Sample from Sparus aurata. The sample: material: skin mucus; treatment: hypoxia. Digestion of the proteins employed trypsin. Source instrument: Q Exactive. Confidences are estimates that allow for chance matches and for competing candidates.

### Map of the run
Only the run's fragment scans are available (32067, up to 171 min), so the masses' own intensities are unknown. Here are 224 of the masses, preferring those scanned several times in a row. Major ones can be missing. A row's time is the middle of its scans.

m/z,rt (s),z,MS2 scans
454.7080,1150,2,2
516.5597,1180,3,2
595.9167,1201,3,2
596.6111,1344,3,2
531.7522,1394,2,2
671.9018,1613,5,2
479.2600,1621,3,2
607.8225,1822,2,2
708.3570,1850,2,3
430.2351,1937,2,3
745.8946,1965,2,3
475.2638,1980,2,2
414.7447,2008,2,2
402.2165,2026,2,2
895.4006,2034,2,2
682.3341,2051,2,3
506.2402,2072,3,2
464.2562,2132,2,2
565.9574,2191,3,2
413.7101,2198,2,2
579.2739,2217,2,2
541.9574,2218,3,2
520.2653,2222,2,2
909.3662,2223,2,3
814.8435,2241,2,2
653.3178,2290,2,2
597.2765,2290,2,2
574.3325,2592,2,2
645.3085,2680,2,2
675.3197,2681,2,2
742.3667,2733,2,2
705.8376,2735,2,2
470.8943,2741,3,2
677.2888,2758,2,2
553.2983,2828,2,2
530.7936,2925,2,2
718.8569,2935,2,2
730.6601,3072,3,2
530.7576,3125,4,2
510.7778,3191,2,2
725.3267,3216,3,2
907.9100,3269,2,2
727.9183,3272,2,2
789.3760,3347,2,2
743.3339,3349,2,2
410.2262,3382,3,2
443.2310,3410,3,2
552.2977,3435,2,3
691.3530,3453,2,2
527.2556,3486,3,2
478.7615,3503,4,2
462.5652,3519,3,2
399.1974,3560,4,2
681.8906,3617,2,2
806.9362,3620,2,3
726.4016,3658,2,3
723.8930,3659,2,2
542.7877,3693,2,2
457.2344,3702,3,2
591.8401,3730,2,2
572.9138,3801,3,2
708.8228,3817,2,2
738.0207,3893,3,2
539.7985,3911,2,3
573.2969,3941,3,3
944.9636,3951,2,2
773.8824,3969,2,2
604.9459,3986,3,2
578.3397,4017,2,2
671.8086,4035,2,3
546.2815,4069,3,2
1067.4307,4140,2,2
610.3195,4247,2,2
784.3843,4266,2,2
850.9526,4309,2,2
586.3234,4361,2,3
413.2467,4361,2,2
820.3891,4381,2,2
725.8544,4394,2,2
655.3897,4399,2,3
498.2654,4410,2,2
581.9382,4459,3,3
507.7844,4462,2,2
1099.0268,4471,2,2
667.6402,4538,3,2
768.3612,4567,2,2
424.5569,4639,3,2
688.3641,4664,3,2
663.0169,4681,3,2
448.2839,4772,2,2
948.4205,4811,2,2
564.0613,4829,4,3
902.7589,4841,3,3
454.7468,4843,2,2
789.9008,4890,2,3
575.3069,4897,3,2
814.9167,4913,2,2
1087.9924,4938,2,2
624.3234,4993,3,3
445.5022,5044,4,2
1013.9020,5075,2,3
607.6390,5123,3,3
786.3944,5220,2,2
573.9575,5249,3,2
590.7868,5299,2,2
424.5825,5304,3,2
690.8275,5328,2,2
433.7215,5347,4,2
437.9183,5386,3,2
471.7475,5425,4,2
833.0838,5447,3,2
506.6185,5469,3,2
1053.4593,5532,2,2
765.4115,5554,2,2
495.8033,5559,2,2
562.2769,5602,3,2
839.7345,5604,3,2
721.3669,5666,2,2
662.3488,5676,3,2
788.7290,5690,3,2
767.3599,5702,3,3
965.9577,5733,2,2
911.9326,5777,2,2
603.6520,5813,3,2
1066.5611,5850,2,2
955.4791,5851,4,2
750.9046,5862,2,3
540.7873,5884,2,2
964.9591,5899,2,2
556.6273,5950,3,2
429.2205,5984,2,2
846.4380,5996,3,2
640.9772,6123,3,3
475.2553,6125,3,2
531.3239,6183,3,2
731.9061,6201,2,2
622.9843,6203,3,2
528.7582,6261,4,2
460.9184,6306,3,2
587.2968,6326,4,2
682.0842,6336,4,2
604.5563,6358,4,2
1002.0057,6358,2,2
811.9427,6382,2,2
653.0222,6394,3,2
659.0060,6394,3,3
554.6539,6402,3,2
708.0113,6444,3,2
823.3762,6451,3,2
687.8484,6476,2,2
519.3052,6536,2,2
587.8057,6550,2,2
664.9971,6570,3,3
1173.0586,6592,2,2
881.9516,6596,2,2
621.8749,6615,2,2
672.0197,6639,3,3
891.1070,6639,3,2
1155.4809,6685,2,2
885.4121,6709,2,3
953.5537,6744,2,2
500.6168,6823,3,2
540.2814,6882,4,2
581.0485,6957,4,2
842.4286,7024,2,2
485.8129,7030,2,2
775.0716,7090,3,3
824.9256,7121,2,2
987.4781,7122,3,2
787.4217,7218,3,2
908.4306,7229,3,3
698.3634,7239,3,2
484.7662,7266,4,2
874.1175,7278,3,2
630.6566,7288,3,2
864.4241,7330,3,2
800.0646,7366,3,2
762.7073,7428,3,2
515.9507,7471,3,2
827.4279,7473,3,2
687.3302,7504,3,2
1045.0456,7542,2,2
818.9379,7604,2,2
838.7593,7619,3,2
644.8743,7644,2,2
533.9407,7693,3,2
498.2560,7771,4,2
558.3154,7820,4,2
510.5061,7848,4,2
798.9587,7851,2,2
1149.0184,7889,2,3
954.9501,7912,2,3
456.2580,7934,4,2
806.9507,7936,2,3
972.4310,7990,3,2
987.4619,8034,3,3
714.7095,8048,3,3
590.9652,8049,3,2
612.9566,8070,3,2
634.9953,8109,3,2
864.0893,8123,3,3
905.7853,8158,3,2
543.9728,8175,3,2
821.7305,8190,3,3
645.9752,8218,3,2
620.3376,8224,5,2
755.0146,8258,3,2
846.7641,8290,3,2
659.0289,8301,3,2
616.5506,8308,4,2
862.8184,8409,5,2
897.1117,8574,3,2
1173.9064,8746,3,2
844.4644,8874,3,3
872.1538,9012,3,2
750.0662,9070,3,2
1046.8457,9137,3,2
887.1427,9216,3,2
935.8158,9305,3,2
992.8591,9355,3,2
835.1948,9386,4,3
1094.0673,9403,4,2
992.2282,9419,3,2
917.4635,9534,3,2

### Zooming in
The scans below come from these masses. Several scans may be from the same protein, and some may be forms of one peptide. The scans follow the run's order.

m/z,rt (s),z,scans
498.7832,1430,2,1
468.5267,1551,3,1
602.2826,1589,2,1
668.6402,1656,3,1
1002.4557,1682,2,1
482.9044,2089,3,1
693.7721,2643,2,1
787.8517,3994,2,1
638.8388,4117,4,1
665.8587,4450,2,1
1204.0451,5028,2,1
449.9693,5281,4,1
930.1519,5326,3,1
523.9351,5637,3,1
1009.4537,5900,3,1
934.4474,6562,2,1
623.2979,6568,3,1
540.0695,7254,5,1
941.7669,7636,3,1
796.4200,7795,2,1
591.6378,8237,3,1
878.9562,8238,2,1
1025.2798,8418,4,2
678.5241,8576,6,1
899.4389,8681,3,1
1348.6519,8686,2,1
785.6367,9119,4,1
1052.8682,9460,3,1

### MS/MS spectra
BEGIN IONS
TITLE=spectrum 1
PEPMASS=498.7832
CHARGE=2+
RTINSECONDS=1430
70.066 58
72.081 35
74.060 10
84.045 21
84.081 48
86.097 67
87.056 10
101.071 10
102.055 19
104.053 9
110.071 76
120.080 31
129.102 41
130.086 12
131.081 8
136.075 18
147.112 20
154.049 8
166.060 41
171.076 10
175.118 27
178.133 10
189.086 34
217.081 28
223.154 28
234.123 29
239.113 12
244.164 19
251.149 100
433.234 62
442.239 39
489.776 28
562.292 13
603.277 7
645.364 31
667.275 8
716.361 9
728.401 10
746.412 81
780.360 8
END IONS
Matches:
* LHTGNLVSR (confidence 0.99)
Source protein: Glutamate--cysteine ligase regulatory subunit (gclm, A0A671VHV3)
Matched peaks:
72.081  V immonium
74.060  T immonium
86.097  L/I immonium
87.056  N immonium
110.071  H immonium
175.118  y(1)
223.154  a(2)
239.113  internal-HT
251.149  b(2)
433.234  y(8)-H2O++
442.239  y(8)++
489.776  p-H2O++
645.364  y(6)
728.401  y(7)-H2O
746.412  y(7)

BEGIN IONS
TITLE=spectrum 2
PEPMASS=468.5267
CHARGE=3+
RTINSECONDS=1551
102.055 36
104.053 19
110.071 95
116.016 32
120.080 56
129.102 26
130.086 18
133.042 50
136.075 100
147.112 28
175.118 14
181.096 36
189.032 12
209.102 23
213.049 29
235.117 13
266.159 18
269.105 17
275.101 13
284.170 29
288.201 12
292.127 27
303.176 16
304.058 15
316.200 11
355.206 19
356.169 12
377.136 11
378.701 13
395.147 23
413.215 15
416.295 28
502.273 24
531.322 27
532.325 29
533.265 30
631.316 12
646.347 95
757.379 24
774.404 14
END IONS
Matches:
* C[+57.0215]PHMSC[+57.0215]EFAHK (confidence 0.99)
Source protein: Fetuin B (LOC115591718, A0A671VS13)
Matched peaks:
102.055  E immonium
104.053  M immonium
110.071  H immonium
120.080  F immonium
129.102  y(1)-H2O
130.086  y(1)-NH3
133.042  a(1)
147.112  y(1)
266.159  y(2)-H2O
284.170  y(2)
355.206  y(3)
356.169  internal-FAH
377.136  b(3)-H2O
395.147  b(3)
502.273  y(4)
631.316  y(5)

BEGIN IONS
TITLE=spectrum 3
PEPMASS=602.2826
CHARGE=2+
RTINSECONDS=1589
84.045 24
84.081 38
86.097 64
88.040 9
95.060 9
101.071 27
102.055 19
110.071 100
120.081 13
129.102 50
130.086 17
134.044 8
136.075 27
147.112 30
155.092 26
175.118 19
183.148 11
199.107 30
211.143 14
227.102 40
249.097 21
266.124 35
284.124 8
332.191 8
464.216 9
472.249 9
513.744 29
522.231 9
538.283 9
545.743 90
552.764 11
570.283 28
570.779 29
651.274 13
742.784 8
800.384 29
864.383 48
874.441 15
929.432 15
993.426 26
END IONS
Matches:
* IPEGGVEEM[+15.9949]AR (confidence 0.90)
Source protein: Enoyl-CoA delta isomerase 2 (ECI2, A0A671YF58)
Matched peaks:
84.045  E-H2O immonium
86.097  L/I immonium
102.055  E immonium
175.118  y(1)
183.148  a(2)
211.143  b(2)
284.124  internal-PEG
513.744  y(10)-CH4SO++
522.231  y(4)
545.743  y(10)++
570.283  p-CH4SO++
570.779  p-CH4SO++ isotope
651.274  y(5)
800.384  y(8)-CH4SO
864.383  y(8)
929.432  y(9)-CH4SO
993.426  y(9)

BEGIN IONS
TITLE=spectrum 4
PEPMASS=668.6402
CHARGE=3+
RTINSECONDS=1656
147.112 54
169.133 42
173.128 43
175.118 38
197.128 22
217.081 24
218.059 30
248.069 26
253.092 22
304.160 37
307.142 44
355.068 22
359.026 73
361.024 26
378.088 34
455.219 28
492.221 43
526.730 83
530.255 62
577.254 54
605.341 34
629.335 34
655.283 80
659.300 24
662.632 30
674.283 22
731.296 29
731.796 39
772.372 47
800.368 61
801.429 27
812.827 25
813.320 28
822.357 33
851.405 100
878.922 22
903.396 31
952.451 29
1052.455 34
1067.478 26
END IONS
Matches:
* SC[+57.0215]EARPVHDTPVYGQC[+57.0215]K (confidence 0.99)
Source protein: Fetuin B (LOC115591718, A0A671VS13)
Matched peaks:
147.112  y(1)
169.133  internal-PV-CO
197.128  internal-PV
217.081  internal-DT
248.069  b(2)
253.092  internal-HD
307.142  y(2)
492.221  y(4)
526.730  b(9)++
577.254  b(10)++
655.283  y(5)
662.632  p-H2O+++
772.372  a(7)
800.368  b(7)
851.405  y(7)
878.922  y(15)++
952.451  y(8)
1052.455  b(9)
1067.478  y(9)

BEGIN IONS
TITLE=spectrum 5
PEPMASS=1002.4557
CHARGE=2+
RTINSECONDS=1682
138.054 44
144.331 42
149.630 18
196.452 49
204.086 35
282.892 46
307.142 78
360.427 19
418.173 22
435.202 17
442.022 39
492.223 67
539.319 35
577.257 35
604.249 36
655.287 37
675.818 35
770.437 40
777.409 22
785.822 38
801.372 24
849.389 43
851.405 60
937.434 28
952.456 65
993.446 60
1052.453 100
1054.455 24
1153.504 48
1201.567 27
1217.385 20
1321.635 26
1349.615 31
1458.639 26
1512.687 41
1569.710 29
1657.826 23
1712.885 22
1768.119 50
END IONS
The same neutral mass as scan 4, in a different charge state and at about the same time. Shared peaks include scan 4's b(9), b(10)++, y(2), y(4), y(5), y(7) and y(8).
Matches:
* SC[+57.0215]EARPVHDTPVYGQC[+57.0215]K (confidence 0.99)
Source protein: Fetuin B (LOC115591718, A0A671VS13)
Matched peaks:
307.142  y(2)
418.173  y(3)-NH3
435.202  y(3)
492.223  y(4)
577.257  b(10)++
604.249  b(5)
655.287  y(5)
849.389  b(15)++
851.405  y(7)
937.434  b(8)
952.456  y(8)
993.446  p-H2O++
1052.453  b(9)
1153.504  b(10)
1321.635  a(12)
1349.615  b(12)
1512.687  b(13)
1569.710  b(14)

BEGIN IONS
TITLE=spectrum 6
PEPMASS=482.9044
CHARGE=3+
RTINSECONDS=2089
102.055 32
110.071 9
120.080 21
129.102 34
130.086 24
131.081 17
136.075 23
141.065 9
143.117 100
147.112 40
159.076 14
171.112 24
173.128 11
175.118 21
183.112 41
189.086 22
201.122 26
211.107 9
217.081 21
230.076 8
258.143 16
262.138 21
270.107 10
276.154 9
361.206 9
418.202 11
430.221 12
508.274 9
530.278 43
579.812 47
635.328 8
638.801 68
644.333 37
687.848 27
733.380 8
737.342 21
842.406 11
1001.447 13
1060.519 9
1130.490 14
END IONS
Matches:
* AVSEDEARELAEK (confidence 0.90)
Source protein: small monomeric GTPase (RAB27A, A0A671YNP7)
Matched peaks:
102.055  E immonium
129.102  y(1)-H2O
130.086  y(1)-NH3
143.117  a(2)
147.112  y(1)
171.112  b(2)
258.143  b(3)
276.154  y(2)
638.801  y(11)++
1060.519  y(9)

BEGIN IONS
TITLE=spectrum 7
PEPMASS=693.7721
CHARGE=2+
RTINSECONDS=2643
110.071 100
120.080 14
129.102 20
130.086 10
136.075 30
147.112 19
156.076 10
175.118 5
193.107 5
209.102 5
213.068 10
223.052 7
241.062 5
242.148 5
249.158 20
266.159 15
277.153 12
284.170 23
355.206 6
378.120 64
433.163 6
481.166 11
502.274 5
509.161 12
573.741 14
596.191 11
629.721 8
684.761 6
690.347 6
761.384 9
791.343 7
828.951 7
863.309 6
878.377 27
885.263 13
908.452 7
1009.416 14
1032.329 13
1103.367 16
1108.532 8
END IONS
Compared with scan 2, the neutral mass is about 17.03 Da lighter. The peaks in common include scan 2's y(1), y(2), y(3) and y(4). Shifted by that mass: scan 2's b(3) to 378.120.
Matches:
* C[+39.9949]PHMSC[+57.0215]EFAHK (confidence 0.75)
Source protein: Fetuin B (LOC115591718, A0A671VS13), if the peptide is right
Matched peaks:
110.071  H immonium
120.080  F immonium
129.102  y(1)-H2O
130.086  y(1)-NH3
147.112  y(1)
209.102  internal-AH
213.068  a(2)
223.052  b(2)-H2O
241.062  b(2)
266.159  y(2)-H2O
284.170  y(2)
355.206  y(3)
378.120  b(3)
481.166  a(4)
502.274  y(4)
509.161  b(4)
573.741  y(9)++
596.191  b(5)
684.761  p-H2O++
791.343  y(6)
878.377  y(7)
885.263  b(7)
1009.416  y(8)
1032.329  b(8)
1103.367  b(9)

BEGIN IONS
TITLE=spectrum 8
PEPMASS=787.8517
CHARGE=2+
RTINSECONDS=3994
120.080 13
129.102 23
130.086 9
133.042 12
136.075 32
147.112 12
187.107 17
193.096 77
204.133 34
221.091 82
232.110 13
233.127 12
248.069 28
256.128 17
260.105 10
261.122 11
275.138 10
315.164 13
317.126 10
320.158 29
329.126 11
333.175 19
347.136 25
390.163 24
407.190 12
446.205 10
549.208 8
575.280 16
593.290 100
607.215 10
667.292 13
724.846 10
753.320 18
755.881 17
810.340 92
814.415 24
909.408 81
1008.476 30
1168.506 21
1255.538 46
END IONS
Matches:
* GYVSC[+57.0215]VVGC[+57.0215]PYEGK (confidence 0.99)
Source protein: hydroxymethylglutaryl-CoA lyase (HMGCL, A0A671W7H6)
Matched peaks:
129.102  y(1)-H2O
130.086  y(1)-NH3
133.042  C(cam) immonium
136.075  Y immonium
147.112  y(1)
187.107  y(2)-NH3
193.096  a(2)
204.133  y(2)
221.091  b(2)
232.110  internal-C[+57.0215]V-CO
233.127  internal-PY-CO
248.069  internal-SC[+57.0215]
260.105  internal-C[+57.0215]V
261.122  internal-PY
315.164  y(3)-H2O
317.126  internal-VGC[+57.0215]
320.158  b(3)
329.126  internal-VSC[+57.0215]-H2O
333.175  y(3)
347.136  internal-VSC[+57.0215]
390.163  internal-PYE
407.190  b(4)
446.205  y(8)-H2O++
549.208  b(5)-H2O
575.280  y(5)-H2O
593.290  y(5)
753.320  y(6)
810.340  y(7)
909.408  y(8)
1008.476  y(9)
1168.506  y(10)
1255.538  y(11)

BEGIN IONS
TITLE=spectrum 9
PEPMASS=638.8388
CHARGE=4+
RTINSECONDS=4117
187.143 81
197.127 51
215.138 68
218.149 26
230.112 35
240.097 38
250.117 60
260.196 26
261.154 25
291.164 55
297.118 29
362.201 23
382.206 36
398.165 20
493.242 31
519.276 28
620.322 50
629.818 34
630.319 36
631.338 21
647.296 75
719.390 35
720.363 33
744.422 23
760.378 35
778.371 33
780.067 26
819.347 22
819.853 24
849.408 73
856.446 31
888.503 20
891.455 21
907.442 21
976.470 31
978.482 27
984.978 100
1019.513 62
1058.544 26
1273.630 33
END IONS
Matches:
* LTAGLKPGQDANLSQTTHVTLDGSK (confidence 0.90)
Source protein: Trafficking protein particle complex subunit 11 (TRAPPC11, A0A671V6Y8)
Matched peaks:
187.143  a(2)
197.127  b(2)-H2O
215.138  b(2)
230.112  internal-QT
291.164  y(3)
398.165  internal-PGQD
519.276  y(5)
620.322  y(6)
719.390  y(7)
780.067  y(23)+++
856.446  y(8)
976.470  y(19)-NH3++
984.978  y(19)++
1058.544  y(10)
1273.630  y(12)

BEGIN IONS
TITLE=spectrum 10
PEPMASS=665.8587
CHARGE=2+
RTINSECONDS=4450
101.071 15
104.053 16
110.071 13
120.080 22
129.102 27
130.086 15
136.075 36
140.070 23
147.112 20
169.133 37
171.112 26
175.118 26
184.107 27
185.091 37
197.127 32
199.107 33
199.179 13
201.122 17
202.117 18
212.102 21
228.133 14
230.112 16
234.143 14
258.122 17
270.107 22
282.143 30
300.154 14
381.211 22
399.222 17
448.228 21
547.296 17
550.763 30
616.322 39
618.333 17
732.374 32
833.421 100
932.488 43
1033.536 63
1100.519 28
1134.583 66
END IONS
Matches:
* VPTTVTNAVSWR (confidence 0.99)
Source protein: AP-1 complex subunit mu-2 (AP1M2, A0A671YQC3)
Matched peaks:
169.133  a(2)
171.112  internal-AV
175.118  y(1)
197.127  b(2)
199.107  internal-PT
201.122  internal-TV
282.143  internal-PTT-H2O
300.154  internal-PTT
381.211  b(4)-H2O
399.222  b(4)
448.228  y(3)
547.296  y(4)
616.322  y(11)++
618.333  y(5)
732.374  y(6)
833.421  y(7)
932.488  y(8)
1033.536  y(9)
1134.583  y(10)

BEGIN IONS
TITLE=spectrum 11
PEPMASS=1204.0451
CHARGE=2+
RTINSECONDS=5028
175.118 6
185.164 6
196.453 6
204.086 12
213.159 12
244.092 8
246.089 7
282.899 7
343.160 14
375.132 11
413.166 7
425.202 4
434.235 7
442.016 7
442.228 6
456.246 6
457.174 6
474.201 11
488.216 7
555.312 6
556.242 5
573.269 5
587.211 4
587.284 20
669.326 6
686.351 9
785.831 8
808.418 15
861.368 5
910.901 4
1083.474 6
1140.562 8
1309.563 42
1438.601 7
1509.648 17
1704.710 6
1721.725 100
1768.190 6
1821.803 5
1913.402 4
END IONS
Matches:
* VLMNEVPDAEPEC[+57.0215]DSSSISTAR (confidence 0.90)
Source protein: Trafficking protein particle complex subunit 11 (TRAPPC11, A0A671V6Y8)
Matched peaks:
175.118  y(1)
185.164  a(2)
213.159  b(2)
244.092  internal-NE
246.089  internal-MN
343.160  internal-NEV
375.132  internal-MNE
413.166  internal-PDAE
434.235  y(4)
474.201  internal-MNEV
488.216  internal-LMNE
587.284  b(5)
669.326  b(6)-NH3
686.351  b(6)
808.418  y(8)
861.368  y(16)++
910.901  y(17)++
1083.474  y(10)
1309.563  y(12)
1438.601  y(13)
1509.648  y(14)
1704.710  y(16)-NH3
1721.725  y(16)

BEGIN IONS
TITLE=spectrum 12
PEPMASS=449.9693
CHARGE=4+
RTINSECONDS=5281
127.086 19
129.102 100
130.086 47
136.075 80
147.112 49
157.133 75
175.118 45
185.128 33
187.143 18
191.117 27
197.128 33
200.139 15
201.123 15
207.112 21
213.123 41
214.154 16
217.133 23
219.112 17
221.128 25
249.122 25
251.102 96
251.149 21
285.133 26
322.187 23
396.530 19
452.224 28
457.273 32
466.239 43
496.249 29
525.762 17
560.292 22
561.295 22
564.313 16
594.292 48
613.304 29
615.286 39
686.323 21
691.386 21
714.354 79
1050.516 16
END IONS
Matches:
* DYAFIHFEERDGAVK (confidence 0.90)
Source protein: Synaptotagmin binding, cytoplasmic RNA interacting protein, like (SYNCRIP, A0A671YXQ6)
Matched peaks:
129.102  y(1)-H2O
130.086  y(1)-NH3
136.075  Y immonium
147.112  y(1)
251.102  a(2)
396.530  y(10)+++
452.224  y(8)++
525.762  y(9)++
594.292  y(10)++
1050.516  y(9)

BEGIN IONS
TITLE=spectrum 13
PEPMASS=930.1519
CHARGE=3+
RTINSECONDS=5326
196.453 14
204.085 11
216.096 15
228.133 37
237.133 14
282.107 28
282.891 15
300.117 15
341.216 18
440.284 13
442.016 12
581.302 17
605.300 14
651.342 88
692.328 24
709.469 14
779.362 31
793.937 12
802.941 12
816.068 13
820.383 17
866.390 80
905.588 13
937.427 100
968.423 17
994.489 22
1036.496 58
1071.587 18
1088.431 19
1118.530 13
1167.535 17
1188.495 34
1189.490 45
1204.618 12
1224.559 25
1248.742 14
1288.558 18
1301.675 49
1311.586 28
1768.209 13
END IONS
Matches:
* LNLVIRPVGER[+0.9840]TGASGMVASSSSSAQGR (confidence 0.90)
Source protein: Ubiquitin like 4A (UBL4A, A0A671V7F3)
Matched peaks:
216.096  internal-GAS
228.133  b(2)
341.216  b(3)
440.284  b(4)
605.300  y(6)
692.328  y(7)
709.469  b(6)
779.362  y(8)
802.941  b(16)-NH3++
866.390  y(9)
905.588  b(8)
937.427  y(10)
1036.496  y(11)
1118.530  y(23)++
1167.535  y(12)
1224.559  y(13)
1248.742  b(11)
1311.586  y(14)

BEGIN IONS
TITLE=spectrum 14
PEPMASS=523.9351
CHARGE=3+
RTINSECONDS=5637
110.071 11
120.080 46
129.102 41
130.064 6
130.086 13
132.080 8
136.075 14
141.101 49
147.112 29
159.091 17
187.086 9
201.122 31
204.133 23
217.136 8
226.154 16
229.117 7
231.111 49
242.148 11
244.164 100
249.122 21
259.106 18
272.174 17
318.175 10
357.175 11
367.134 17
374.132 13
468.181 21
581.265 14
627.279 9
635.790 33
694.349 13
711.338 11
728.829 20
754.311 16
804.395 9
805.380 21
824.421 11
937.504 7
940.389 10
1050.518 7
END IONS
Matches:
* EFDIQLLTHNDPK (confidence 0.90)
Source protein: Glutamate--cysteine ligase regulatory subunit (gclm, A0A671VHV3)
Matched peaks:
110.071  H immonium
120.080  F immonium
129.102  y(1)-H2O
130.086  y(1)-NH3
147.112  y(1)
226.154  y(2)-H2O
244.164  y(2)
249.122  a(2)
259.106  b(2)-H2O
357.175  internal-DIQ
367.134  internal-HND
374.132  b(3)-H2O
468.181  internal-THND
711.338  y(6)
824.421  y(7)
937.504  y(8)

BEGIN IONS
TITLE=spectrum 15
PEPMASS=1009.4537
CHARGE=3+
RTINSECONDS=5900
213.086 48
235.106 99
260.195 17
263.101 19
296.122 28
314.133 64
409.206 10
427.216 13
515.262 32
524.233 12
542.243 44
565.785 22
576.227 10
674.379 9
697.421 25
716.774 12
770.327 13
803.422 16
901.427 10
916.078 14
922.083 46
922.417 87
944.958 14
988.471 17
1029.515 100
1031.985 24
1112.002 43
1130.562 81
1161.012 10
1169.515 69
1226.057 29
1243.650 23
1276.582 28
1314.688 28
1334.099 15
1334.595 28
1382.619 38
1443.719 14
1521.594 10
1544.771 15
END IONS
Matches:
* DFPDTLDC[+57.0215]SSSQETEAITPEEREELK (confidence 0.99)
Source protein: Glutamate--cysteine ligase regulatory subunit (gclm, A0A671VHV3)
Matched peaks:
213.086  internal-PD
235.106  a(2)
260.195  y(2)
263.101  b(2)
296.122  internal-PDT-H2O
314.133  internal-PDT
427.216  internal-PDTL
515.262  y(8)++
542.243  internal-PDTLD
565.785  y(9)++
576.227  b(5)
674.379  y(5)
770.327  internal-PEEREE
803.422  y(6)
922.083  y(24)+++
922.417  y(24)+++ isotope
944.958  y(16)++
988.471  y(17)++
1029.515  y(8)
1031.985  y(18)++
1112.002  y(19)++
1130.562  y(9)
1161.012  y(20)-NH3++
1169.515  y(20)++
1226.057  y(21)++
1243.650  y(10)
1276.582  y(22)++
1314.688  y(11)
1334.099  y(23)++
1334.595  y(23)++ isotope
1382.619  y(24)++
1443.719  y(12)
1544.771  y(13)

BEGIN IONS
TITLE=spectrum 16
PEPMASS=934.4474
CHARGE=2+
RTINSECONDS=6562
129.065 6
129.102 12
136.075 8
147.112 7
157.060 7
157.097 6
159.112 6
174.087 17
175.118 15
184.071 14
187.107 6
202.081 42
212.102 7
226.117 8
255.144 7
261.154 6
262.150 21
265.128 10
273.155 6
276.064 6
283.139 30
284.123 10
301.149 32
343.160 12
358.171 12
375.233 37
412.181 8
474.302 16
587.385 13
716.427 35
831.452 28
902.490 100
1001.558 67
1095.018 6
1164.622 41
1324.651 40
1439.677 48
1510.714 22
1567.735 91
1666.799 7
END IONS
Matches:
* NSVGADC[+57.0215]YVADELVLSR (confidence 0.99)
Source protein: Zgc:152830 (zgc:152830, A0A671U9K6)
Matched peaks:
129.065  internal-GA
129.102  internal-VG-CO
136.075  Y immonium
157.097  internal-VG
159.112  internal-SV-CO
174.087  a(2)
175.118  y(1)
184.071  b(2)-H2O
187.107  internal-SV
202.081  b(2)
262.150  y(2)
273.155  a(3)
276.064  internal-DC[+57.0215]
283.139  b(3)-H2O
284.123  b(3)-NH3
301.149  b(3)
343.160  internal-VGAD
358.171  b(4)
375.233  y(3)
412.181  b(5)-NH3
474.302  y(4)
587.385  y(5)
716.427  y(6)
831.452  y(7)
902.490  y(8)
1001.558  y(9)
1164.622  y(10)
1324.651  y(11)
1439.677  y(12)
1510.714  y(13)
1567.735  y(14)
1666.799  y(15)

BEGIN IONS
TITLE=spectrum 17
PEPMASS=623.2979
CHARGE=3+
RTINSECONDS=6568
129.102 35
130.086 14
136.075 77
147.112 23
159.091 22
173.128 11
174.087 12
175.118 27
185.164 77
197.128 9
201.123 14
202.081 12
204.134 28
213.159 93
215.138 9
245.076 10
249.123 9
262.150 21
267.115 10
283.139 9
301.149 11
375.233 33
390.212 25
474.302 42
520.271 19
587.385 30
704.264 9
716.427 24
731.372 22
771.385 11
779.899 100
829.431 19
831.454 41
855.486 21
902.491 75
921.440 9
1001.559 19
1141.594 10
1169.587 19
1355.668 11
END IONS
The same neutral mass as scan 16, at another charge and at about the same time. The peaks in common include that scan's y(2), y(3), y(4), y(5), y(6), y(7), y(8) and y(9).
Matches:
* NSVGADC[+57.0215]YVADELVLSR (confidence 0.99)
Source protein: Zgc:152830 (zgc:152830, A0A671U9K6)
Matched peaks:
136.075  Y immonium
173.128  internal-LS-CO
174.087  a(2)
175.118  y(1)
185.164  internal-LV-CO
201.123  internal-LS
202.081  b(2)
213.159  internal-LV
245.076  internal-DE
262.150  y(2)
283.139  b(3)-H2O
301.149  b(3)
375.233  y(3)
474.302  y(4)
587.385  y(5)
704.264  b(7)
716.427  y(6)
831.454  y(7)
902.491  y(8)
1001.559  y(9)

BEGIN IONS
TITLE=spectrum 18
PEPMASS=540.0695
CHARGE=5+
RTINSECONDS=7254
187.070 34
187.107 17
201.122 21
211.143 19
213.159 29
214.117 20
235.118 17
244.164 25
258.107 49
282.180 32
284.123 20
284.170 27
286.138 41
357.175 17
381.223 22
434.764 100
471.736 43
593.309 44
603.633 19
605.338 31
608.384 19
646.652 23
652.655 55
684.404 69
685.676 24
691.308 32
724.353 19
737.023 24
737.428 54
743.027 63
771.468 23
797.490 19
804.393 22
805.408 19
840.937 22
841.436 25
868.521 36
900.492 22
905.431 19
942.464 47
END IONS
Matches:
* AGEVLGDVFEVSTIRREDYEFHK (confidence 0.90)
Source protein: Zgc:152830 (zgc:152830, A0A671U9K6)
Matched peaks:
258.107  b(3)
284.170  y(2)
286.138  internal-GEV
357.175  b(4)
603.633  y(14)+++
652.655  y(15)+++
685.676  y(16)+++
743.027  y(18)+++

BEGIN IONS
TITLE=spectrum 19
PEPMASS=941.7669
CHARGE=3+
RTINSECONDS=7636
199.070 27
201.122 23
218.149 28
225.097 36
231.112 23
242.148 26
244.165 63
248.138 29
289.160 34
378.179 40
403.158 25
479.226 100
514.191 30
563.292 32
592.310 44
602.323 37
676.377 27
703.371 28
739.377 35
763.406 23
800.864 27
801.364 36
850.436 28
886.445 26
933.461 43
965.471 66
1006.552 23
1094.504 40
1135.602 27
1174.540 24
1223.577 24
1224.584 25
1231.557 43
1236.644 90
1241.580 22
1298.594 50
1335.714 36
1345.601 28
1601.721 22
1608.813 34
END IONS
Matches:
* HSAPGLLSMANSGPGTNGC[+57.0215]QFFITC[+57.0215]AK (confidence 0.90)
Source protein: Peptidyl-prolyl cis-trans isomerase (PPIH, A0A671TJ79)
Matched peaks:
201.122  y(2)-NH3
218.149  y(2)
225.097  b(2)
231.112  y(4)-H2O++
378.179  y(3)
479.226  y(4)
563.292  b(6)
592.310  y(5)
676.377  b(7)
739.377  y(6)
763.406  b(8)
800.864  y(14)++
801.364  y(14)++ isotope
886.445  y(7)
1174.540  y(9)
1223.577  b(13)
1224.584  b(13) isotope
1231.557  y(10)
1345.601  y(11)
Probable co-eluting peptide: QFGSEVTENSIFSTLPK, charge 2, m/z 942.48; its peaks: y(2) 244.165, y(9) 1006.552, y(10) 1135.602, y(11) 1236.644, y(12) 1335.714, y(15) 1608.813

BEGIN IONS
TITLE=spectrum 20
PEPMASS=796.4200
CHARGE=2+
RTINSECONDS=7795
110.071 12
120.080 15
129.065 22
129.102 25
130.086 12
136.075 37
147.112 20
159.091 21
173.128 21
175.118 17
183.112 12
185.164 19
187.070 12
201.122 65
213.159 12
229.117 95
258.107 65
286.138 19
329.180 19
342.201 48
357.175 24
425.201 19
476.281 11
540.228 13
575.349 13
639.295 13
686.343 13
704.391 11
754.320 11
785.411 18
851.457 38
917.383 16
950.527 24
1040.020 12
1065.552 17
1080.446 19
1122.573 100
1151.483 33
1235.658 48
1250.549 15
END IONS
Matches:
* AGEVLGDVFEVSTIR (confidence 0.99)
Source protein: Zgc:152830 (zgc:152830, A0A671U9K6)
Matched peaks:
120.080  F immonium
129.065  b(2)
175.118  y(1)
258.107  b(3)
286.138  internal-GEV
329.180  a(4)
342.201  internal-EVL
357.175  b(4)
476.281  y(4)
575.349  y(5)
704.391  y(6)
851.457  y(7)
950.527  y(8)
1065.552  y(9)
1122.573  y(10)
1235.658  y(11)

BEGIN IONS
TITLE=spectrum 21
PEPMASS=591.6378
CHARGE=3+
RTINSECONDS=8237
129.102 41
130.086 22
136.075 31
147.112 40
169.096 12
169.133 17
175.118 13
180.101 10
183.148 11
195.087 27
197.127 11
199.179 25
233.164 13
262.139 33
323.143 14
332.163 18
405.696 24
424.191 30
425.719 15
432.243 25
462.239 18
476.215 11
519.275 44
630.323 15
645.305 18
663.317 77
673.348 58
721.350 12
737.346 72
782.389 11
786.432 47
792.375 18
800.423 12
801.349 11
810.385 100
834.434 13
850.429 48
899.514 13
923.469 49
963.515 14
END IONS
Matches:
* GHQTPAAFLIM[+15.9949]ASGLDK (confidence 0.99)
Source protein: Zgc:152830 (zgc:152830, A0A671U9K6)
Matched peaks:
129.102  y(1)-H2O
130.086  y(1)-NH3
147.112  y(1)
169.096  internal-PA
195.087  b(2)
262.139  y(2)
323.143  b(3)
332.163  b(7)++
405.696  b(8)++
424.191  b(4)
425.719  y(8)++
432.243  y(4)
462.239  b(9)++
519.275  y(5)
645.305  b(7)-H2O
663.317  b(7)
673.348  y(7)-CH4SO
737.346  y(7)
782.389  a(8)
786.432  y(8)-CH4SO
792.375  b(8)-H2O
810.385  b(8)
850.429  y(8)
899.514  y(9)-CH4SO
923.469  b(9)
963.515  y(9)

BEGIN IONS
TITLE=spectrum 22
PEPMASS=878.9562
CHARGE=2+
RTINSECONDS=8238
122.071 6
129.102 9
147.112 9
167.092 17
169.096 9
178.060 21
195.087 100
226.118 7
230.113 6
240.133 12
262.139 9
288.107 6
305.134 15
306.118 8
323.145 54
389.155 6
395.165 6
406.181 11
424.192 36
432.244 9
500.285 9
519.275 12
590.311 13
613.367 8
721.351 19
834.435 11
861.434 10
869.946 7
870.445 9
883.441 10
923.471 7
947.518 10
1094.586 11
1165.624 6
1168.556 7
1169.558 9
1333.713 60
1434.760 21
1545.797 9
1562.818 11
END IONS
Compared with scan 21, this peptide measures about 15.99 Da lighter. Shared peaks include that scan's b(2), b(3), b(4), b(9), y(1), y(2), y(4) and y(5). Moved by the same mass: scan 21's y(7) to 721.351, y(8) to 834.435, y(9) to 947.518.
Matches:
* GHQTPAAFLIMASGLDK (confidence 0.99)
Source protein: Zgc:152830 (zgc:152830, A0A671U9K6)
Matched peaks:
129.102  y(1)-H2O
147.112  y(1)
167.092  a(2)
169.096  internal-PA
195.087  b(2)
230.113  internal-QT
240.133  internal-PAA
262.139  y(2)
305.134  b(3)-H2O
306.118  b(3)-NH3
323.145  b(3)
406.181  b(4)-H2O
424.192  b(4)
432.244  y(4)
500.285  internal-PAAFL
519.275  y(5)
590.311  y(6)
613.367  internal-PAAFLI
721.351  y(7)
834.435  y(8)
869.946  p-H2O++
870.445  p-NH3++
923.471  b(9)
947.518  y(9)
1094.586  y(10)
1165.624  y(11)
1333.713  y(13)
1434.760  y(14)
1545.797  y(15)-NH3
1562.818  y(15)

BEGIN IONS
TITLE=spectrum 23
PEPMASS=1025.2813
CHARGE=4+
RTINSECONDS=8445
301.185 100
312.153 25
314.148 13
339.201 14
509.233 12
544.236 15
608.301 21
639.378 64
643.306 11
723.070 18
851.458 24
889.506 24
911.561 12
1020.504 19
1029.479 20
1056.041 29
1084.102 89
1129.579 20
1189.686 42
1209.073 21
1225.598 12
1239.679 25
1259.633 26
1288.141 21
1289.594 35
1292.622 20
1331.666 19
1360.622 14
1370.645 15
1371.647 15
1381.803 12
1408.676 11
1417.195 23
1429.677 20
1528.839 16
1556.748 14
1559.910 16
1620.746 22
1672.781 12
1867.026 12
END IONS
Matches:
* MLPAM[+15.9949]DRPM[+15.9949]TLPSFPDVPAGGPEVGVTLPLKPDPQIPGK (confidence 0.25)
* M[+15.9949]LPAMDRPM[+15.9949]TLPSFPDVPAGGPEVGVTLPLKPDPQIPGK (confidence 0.20)
* M[+15.9949]LPAM[+15.9949]DRPMTLPSFPDVPAGGPEVGVTLPLKPDPQIPGK (confidence 0.15)
The peaks do not settle the modification site.
Source protein: Fetuin B (LOC115591718, A0A671VS13), if the peptide is right
Matched peaks, taking the likeliest candidate:
301.185  y(3)
312.153  internal-PDV
339.201  internal-PQI
509.233  internal-PAGGPE
544.236  internal-PSFPD
639.378  y(6)
643.306  internal-PM[+15.9949]TLPS
723.070  y(22)+++
851.458  y(8)
1084.102  y(22)++
1189.686  y(11)
1225.598  b(11)-CH4SO
1239.679  y(25)++
1289.594  b(11)
1556.748  b(14)-CH4SO
1559.910  y(15)
1620.746  b(14)

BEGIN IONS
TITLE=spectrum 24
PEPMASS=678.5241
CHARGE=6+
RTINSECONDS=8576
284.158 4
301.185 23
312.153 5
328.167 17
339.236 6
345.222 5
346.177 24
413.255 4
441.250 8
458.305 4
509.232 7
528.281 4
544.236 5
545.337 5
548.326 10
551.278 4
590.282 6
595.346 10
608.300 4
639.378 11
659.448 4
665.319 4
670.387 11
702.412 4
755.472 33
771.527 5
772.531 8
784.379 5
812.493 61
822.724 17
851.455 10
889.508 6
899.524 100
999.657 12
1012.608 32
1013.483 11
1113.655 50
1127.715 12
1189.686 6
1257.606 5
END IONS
Matches:
* MLPAMDRPMTLPSFPDVPAGGPEVGVTLPLKPDPQIPGK (confidence 0.60)
Source protein: Fetuin B (LOC115591718, A0A671VS13), if the peptide is right
Matched peaks:
284.158  y(3)-NH3
301.185  y(3)
595.346  y(11)++
639.378  y(6)
702.412  y(13)++
851.455  y(8)
1189.686  y(11)
1257.606  b(11)

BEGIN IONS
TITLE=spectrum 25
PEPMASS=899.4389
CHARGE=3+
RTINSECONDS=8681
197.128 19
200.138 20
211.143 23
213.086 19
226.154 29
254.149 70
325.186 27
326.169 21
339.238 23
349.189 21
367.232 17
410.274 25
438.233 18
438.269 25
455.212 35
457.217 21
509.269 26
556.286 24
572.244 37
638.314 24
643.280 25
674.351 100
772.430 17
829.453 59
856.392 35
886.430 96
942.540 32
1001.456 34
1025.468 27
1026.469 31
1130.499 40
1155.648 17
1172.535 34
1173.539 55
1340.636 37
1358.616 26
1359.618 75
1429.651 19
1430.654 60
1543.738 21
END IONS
Matches:
* VWGNVVTVEWADPIEDPDPEVMAK (confidence 0.90)
Source protein: Synaptotagmin binding, cytoplasmic RNA interacting protein, like (SYNCRIP, A0A671YXQ6)
Matched peaks:
200.138  y(2)-H2O
326.169  internal-DPI
349.189  y(3)
455.212  internal-DPIE
457.217  b(4)
556.286  b(5)
674.351  y(6)
886.430  y(8)
1001.456  y(9)
1130.499  y(10)
1340.636  y(12)

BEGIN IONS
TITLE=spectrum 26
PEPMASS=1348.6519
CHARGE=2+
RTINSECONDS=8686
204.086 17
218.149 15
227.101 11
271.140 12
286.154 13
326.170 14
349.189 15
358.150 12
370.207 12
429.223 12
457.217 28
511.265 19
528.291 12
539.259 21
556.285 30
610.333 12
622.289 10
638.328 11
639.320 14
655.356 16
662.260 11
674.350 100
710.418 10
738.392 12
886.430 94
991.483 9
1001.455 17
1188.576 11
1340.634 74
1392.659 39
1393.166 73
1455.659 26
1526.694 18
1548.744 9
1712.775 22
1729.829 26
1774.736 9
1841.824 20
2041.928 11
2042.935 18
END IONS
Same neutral mass as scan 25, in a different charge state and at about the same time. Recurring here: that scan's b(4), b(5), y(3), y(6), y(8), y(9) and y(12).
Matches:
* VWGNVVTVEWADPIEDPDPEVMAK (confidence 0.99)
Source protein: Synaptotagmin binding, cytoplasmic RNA interacting protein, like (SYNCRIP, A0A671YXQ6)
Matched peaks:
218.149  y(2)
227.101  internal-PE
271.140  internal-GNV
286.154  b(2)
326.170  internal-DPI
349.189  y(3)
358.150  internal-WGN
370.207  internal-GNVV
429.223  a(4)
457.217  b(4)
528.291  a(5)
539.259  b(5)-NH3
556.285  b(5)
638.328  b(6)-NH3
655.356  b(6)
674.350  y(6)
738.392  b(7)-H2O
886.430  y(8)
1001.455  y(9)
1340.634  y(12)
1455.659  y(13)
1526.694  y(14)
1712.775  y(15)
1841.824  y(16)
2041.928  y(18)
2042.935  y(18) isotope

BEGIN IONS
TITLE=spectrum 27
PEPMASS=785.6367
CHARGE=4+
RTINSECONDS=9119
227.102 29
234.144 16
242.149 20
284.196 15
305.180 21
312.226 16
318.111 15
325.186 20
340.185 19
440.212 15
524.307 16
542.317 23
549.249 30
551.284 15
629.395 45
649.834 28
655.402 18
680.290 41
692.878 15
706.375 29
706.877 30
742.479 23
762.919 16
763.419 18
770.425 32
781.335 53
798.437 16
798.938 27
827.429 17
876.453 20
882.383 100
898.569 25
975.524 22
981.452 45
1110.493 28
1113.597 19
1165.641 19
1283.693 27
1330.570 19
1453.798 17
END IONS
Matches: not identified

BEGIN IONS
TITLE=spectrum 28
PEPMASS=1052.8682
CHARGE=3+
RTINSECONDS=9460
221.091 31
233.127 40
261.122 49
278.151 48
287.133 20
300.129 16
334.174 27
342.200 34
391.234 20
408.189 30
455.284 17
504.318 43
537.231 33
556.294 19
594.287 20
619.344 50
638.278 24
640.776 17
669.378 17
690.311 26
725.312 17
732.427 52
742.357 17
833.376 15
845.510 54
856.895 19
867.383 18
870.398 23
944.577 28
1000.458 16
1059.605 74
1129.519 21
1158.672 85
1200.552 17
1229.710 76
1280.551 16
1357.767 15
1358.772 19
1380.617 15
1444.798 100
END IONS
Matches:
* YGIPYFETSAANGQNVSQAVDVLLDLIMK (confidence 0.99)
Source protein: small monomeric GTPase (RAB27A, A0A671YNP7)
Matched peaks:
221.091  b(2)
261.122  y(2)-NH3
278.151  y(2)
287.133  internal-SQA
300.129  internal-NGQ
334.174  b(3)
342.200  internal-LLD
391.234  y(3)
408.189  internal-PYF
455.284  internal-LLDL
504.318  y(4)
537.231  internal-PYFE
594.287  b(5)
619.344  y(5)
638.278  internal-PYFET
725.312  internal-PYFETS
732.427  y(6)
845.510  y(7)
870.398  b(7)
944.577  y(8)
1059.605  y(9)
1129.519  b(10)
1158.672  y(10)
1200.552  b(11)
1229.710  y(11)
1357.767  y(12)
1358.772  y(12) isotope
1444.798  y(13)

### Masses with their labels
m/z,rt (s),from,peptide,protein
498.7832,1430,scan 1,LHTGNLVSR,gclm
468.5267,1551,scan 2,C[+57.0215]PHMSC[+57.0215]EFAHK,Fetuin B (A0A671VS13)
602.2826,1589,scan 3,IPEGGVEEM[+15.9949]AR,ECI2
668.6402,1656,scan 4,SC[+57.0215]EARPVHDTPVYGQC[+57.0215]K,Fetuin B (A0A671VS13)
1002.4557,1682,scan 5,SC[+57.0215]EARPVHDTPVYGQC[+57.0215]K,Fetuin B (A0A671VS13)
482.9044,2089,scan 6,AVSEDEARELAEK,RAB27A
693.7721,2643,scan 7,C[+39.9949]PHMSC[+57.0215]EFAHK (uncertain),"Fetuin B (A0A671VS13), if the peptide is right"
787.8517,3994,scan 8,GYVSC[+57.0215]VVGC[+57.0215]PYEGK,HMGCL
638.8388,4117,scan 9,LTAGLKPGQDANLSQTTHVTLDGSK,TRAPPC11
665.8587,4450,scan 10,VPTTVTNAVSWR,AP1M2
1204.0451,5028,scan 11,VLMNEVPDAEPEC[+57.0215]DSSSISTAR,TRAPPC11
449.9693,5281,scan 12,DYAFIHFEERDGAVK,SYNCRIP
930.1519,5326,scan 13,LNLVIRPVGER[+0.9840]TGASGMVASSSSSAQGR,UBL4A
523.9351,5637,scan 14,EFDIQLLTHNDPK,gclm
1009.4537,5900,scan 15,DFPDTLDC[+57.0215]SSSQETEAITPEEREELK,gclm
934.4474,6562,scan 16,NSVGADC[+57.0215]YVADELVLSR,Zgc:152830 (A0A671U9K6)
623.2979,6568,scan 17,NSVGADC[+57.0215]YVADELVLSR,Zgc:152830 (A0A671U9K6)
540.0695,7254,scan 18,AGEVLGDVFEVSTIRREDYEFHK,Zgc:152830 (A0A671U9K6)
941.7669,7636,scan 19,HSAPGLLSMANSGPGTNGC[+57.0215]QFFITC[+57.0215]AK,PPIH
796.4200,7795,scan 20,AGEVLGDVFEVSTIR,Zgc:152830 (A0A671U9K6)
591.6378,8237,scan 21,GHQTPAAFLIM[+15.9949]ASGLDK,Zgc:152830 (A0A671U9K6)
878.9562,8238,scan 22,GHQTPAAFLIMASGLDK,Zgc:152830 (A0A671U9K6)
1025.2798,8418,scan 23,MLPAM[+15.9949]DRPM[+15.9949]TLPSFPDVPAGGPEVGVTLPLKPDPQIPGK (only a guess),"Fetuin B (A0A671VS13), if the peptide is right"
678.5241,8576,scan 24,MLPAMDRPMTLPSFPDVPAGGPEVGVTLPLKPDPQIPGK (uncertain),"Fetuin B (A0A671VS13), if the peptide is right"
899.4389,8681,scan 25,VWGNVVTVEWADPIEDPDPEVMAK,SYNCRIP
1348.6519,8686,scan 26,VWGNVVTVEWADPIEDPDPEVMAK,SYNCRIP
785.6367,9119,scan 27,unknown,-
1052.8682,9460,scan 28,YGIPYFETSAANGQNVSQAVDVLLDLIMK,RAB27A

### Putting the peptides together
- Scans 1, 14 and 15: 3 peptides of Glutamate--cysteine ligase regulatory subunit (gclm, A0A671VHV3). These scans cover residues 24-32, 68-93 and 208-220 of its 276 residues.
- Scans 2, 4 and 5: 2 peptides of Fetuin B (LOC115591718, A0A671VS13). These scans cover residues 183-199 and 308-318 of its 592 residues. Scans 7, 23 and 24 may belong here too.
- Scans 6 and 28: 2 peptides of small monomeric GTPase (RAB27A, A0A671YNP7). These scans cover residues 142-183 of its 220 residues.
- Scans 9 and 11: 2 peptides of Trafficking protein particle complex subunit 11 (TRAPPC11, A0A671V6Y8). These scans cover residues 539-560 and 778-802 of its 1122 residues.
- Scans 12, 25 and 26: 2 peptides of Synaptotagmin binding, cytoplasmic RNA interacting protein, like (SYNCRIP, A0A671YXQ6). These scans cover residues 340-363 and 399-413 of its 572 residues.
- Scans 16, 17, 18, 20, 21 and 22: 4 peptides of Zgc:152830 (zgc:152830, A0A671U9K6). These scans cover residues 320-336, 412-434 and 456-472 of its 517 residues.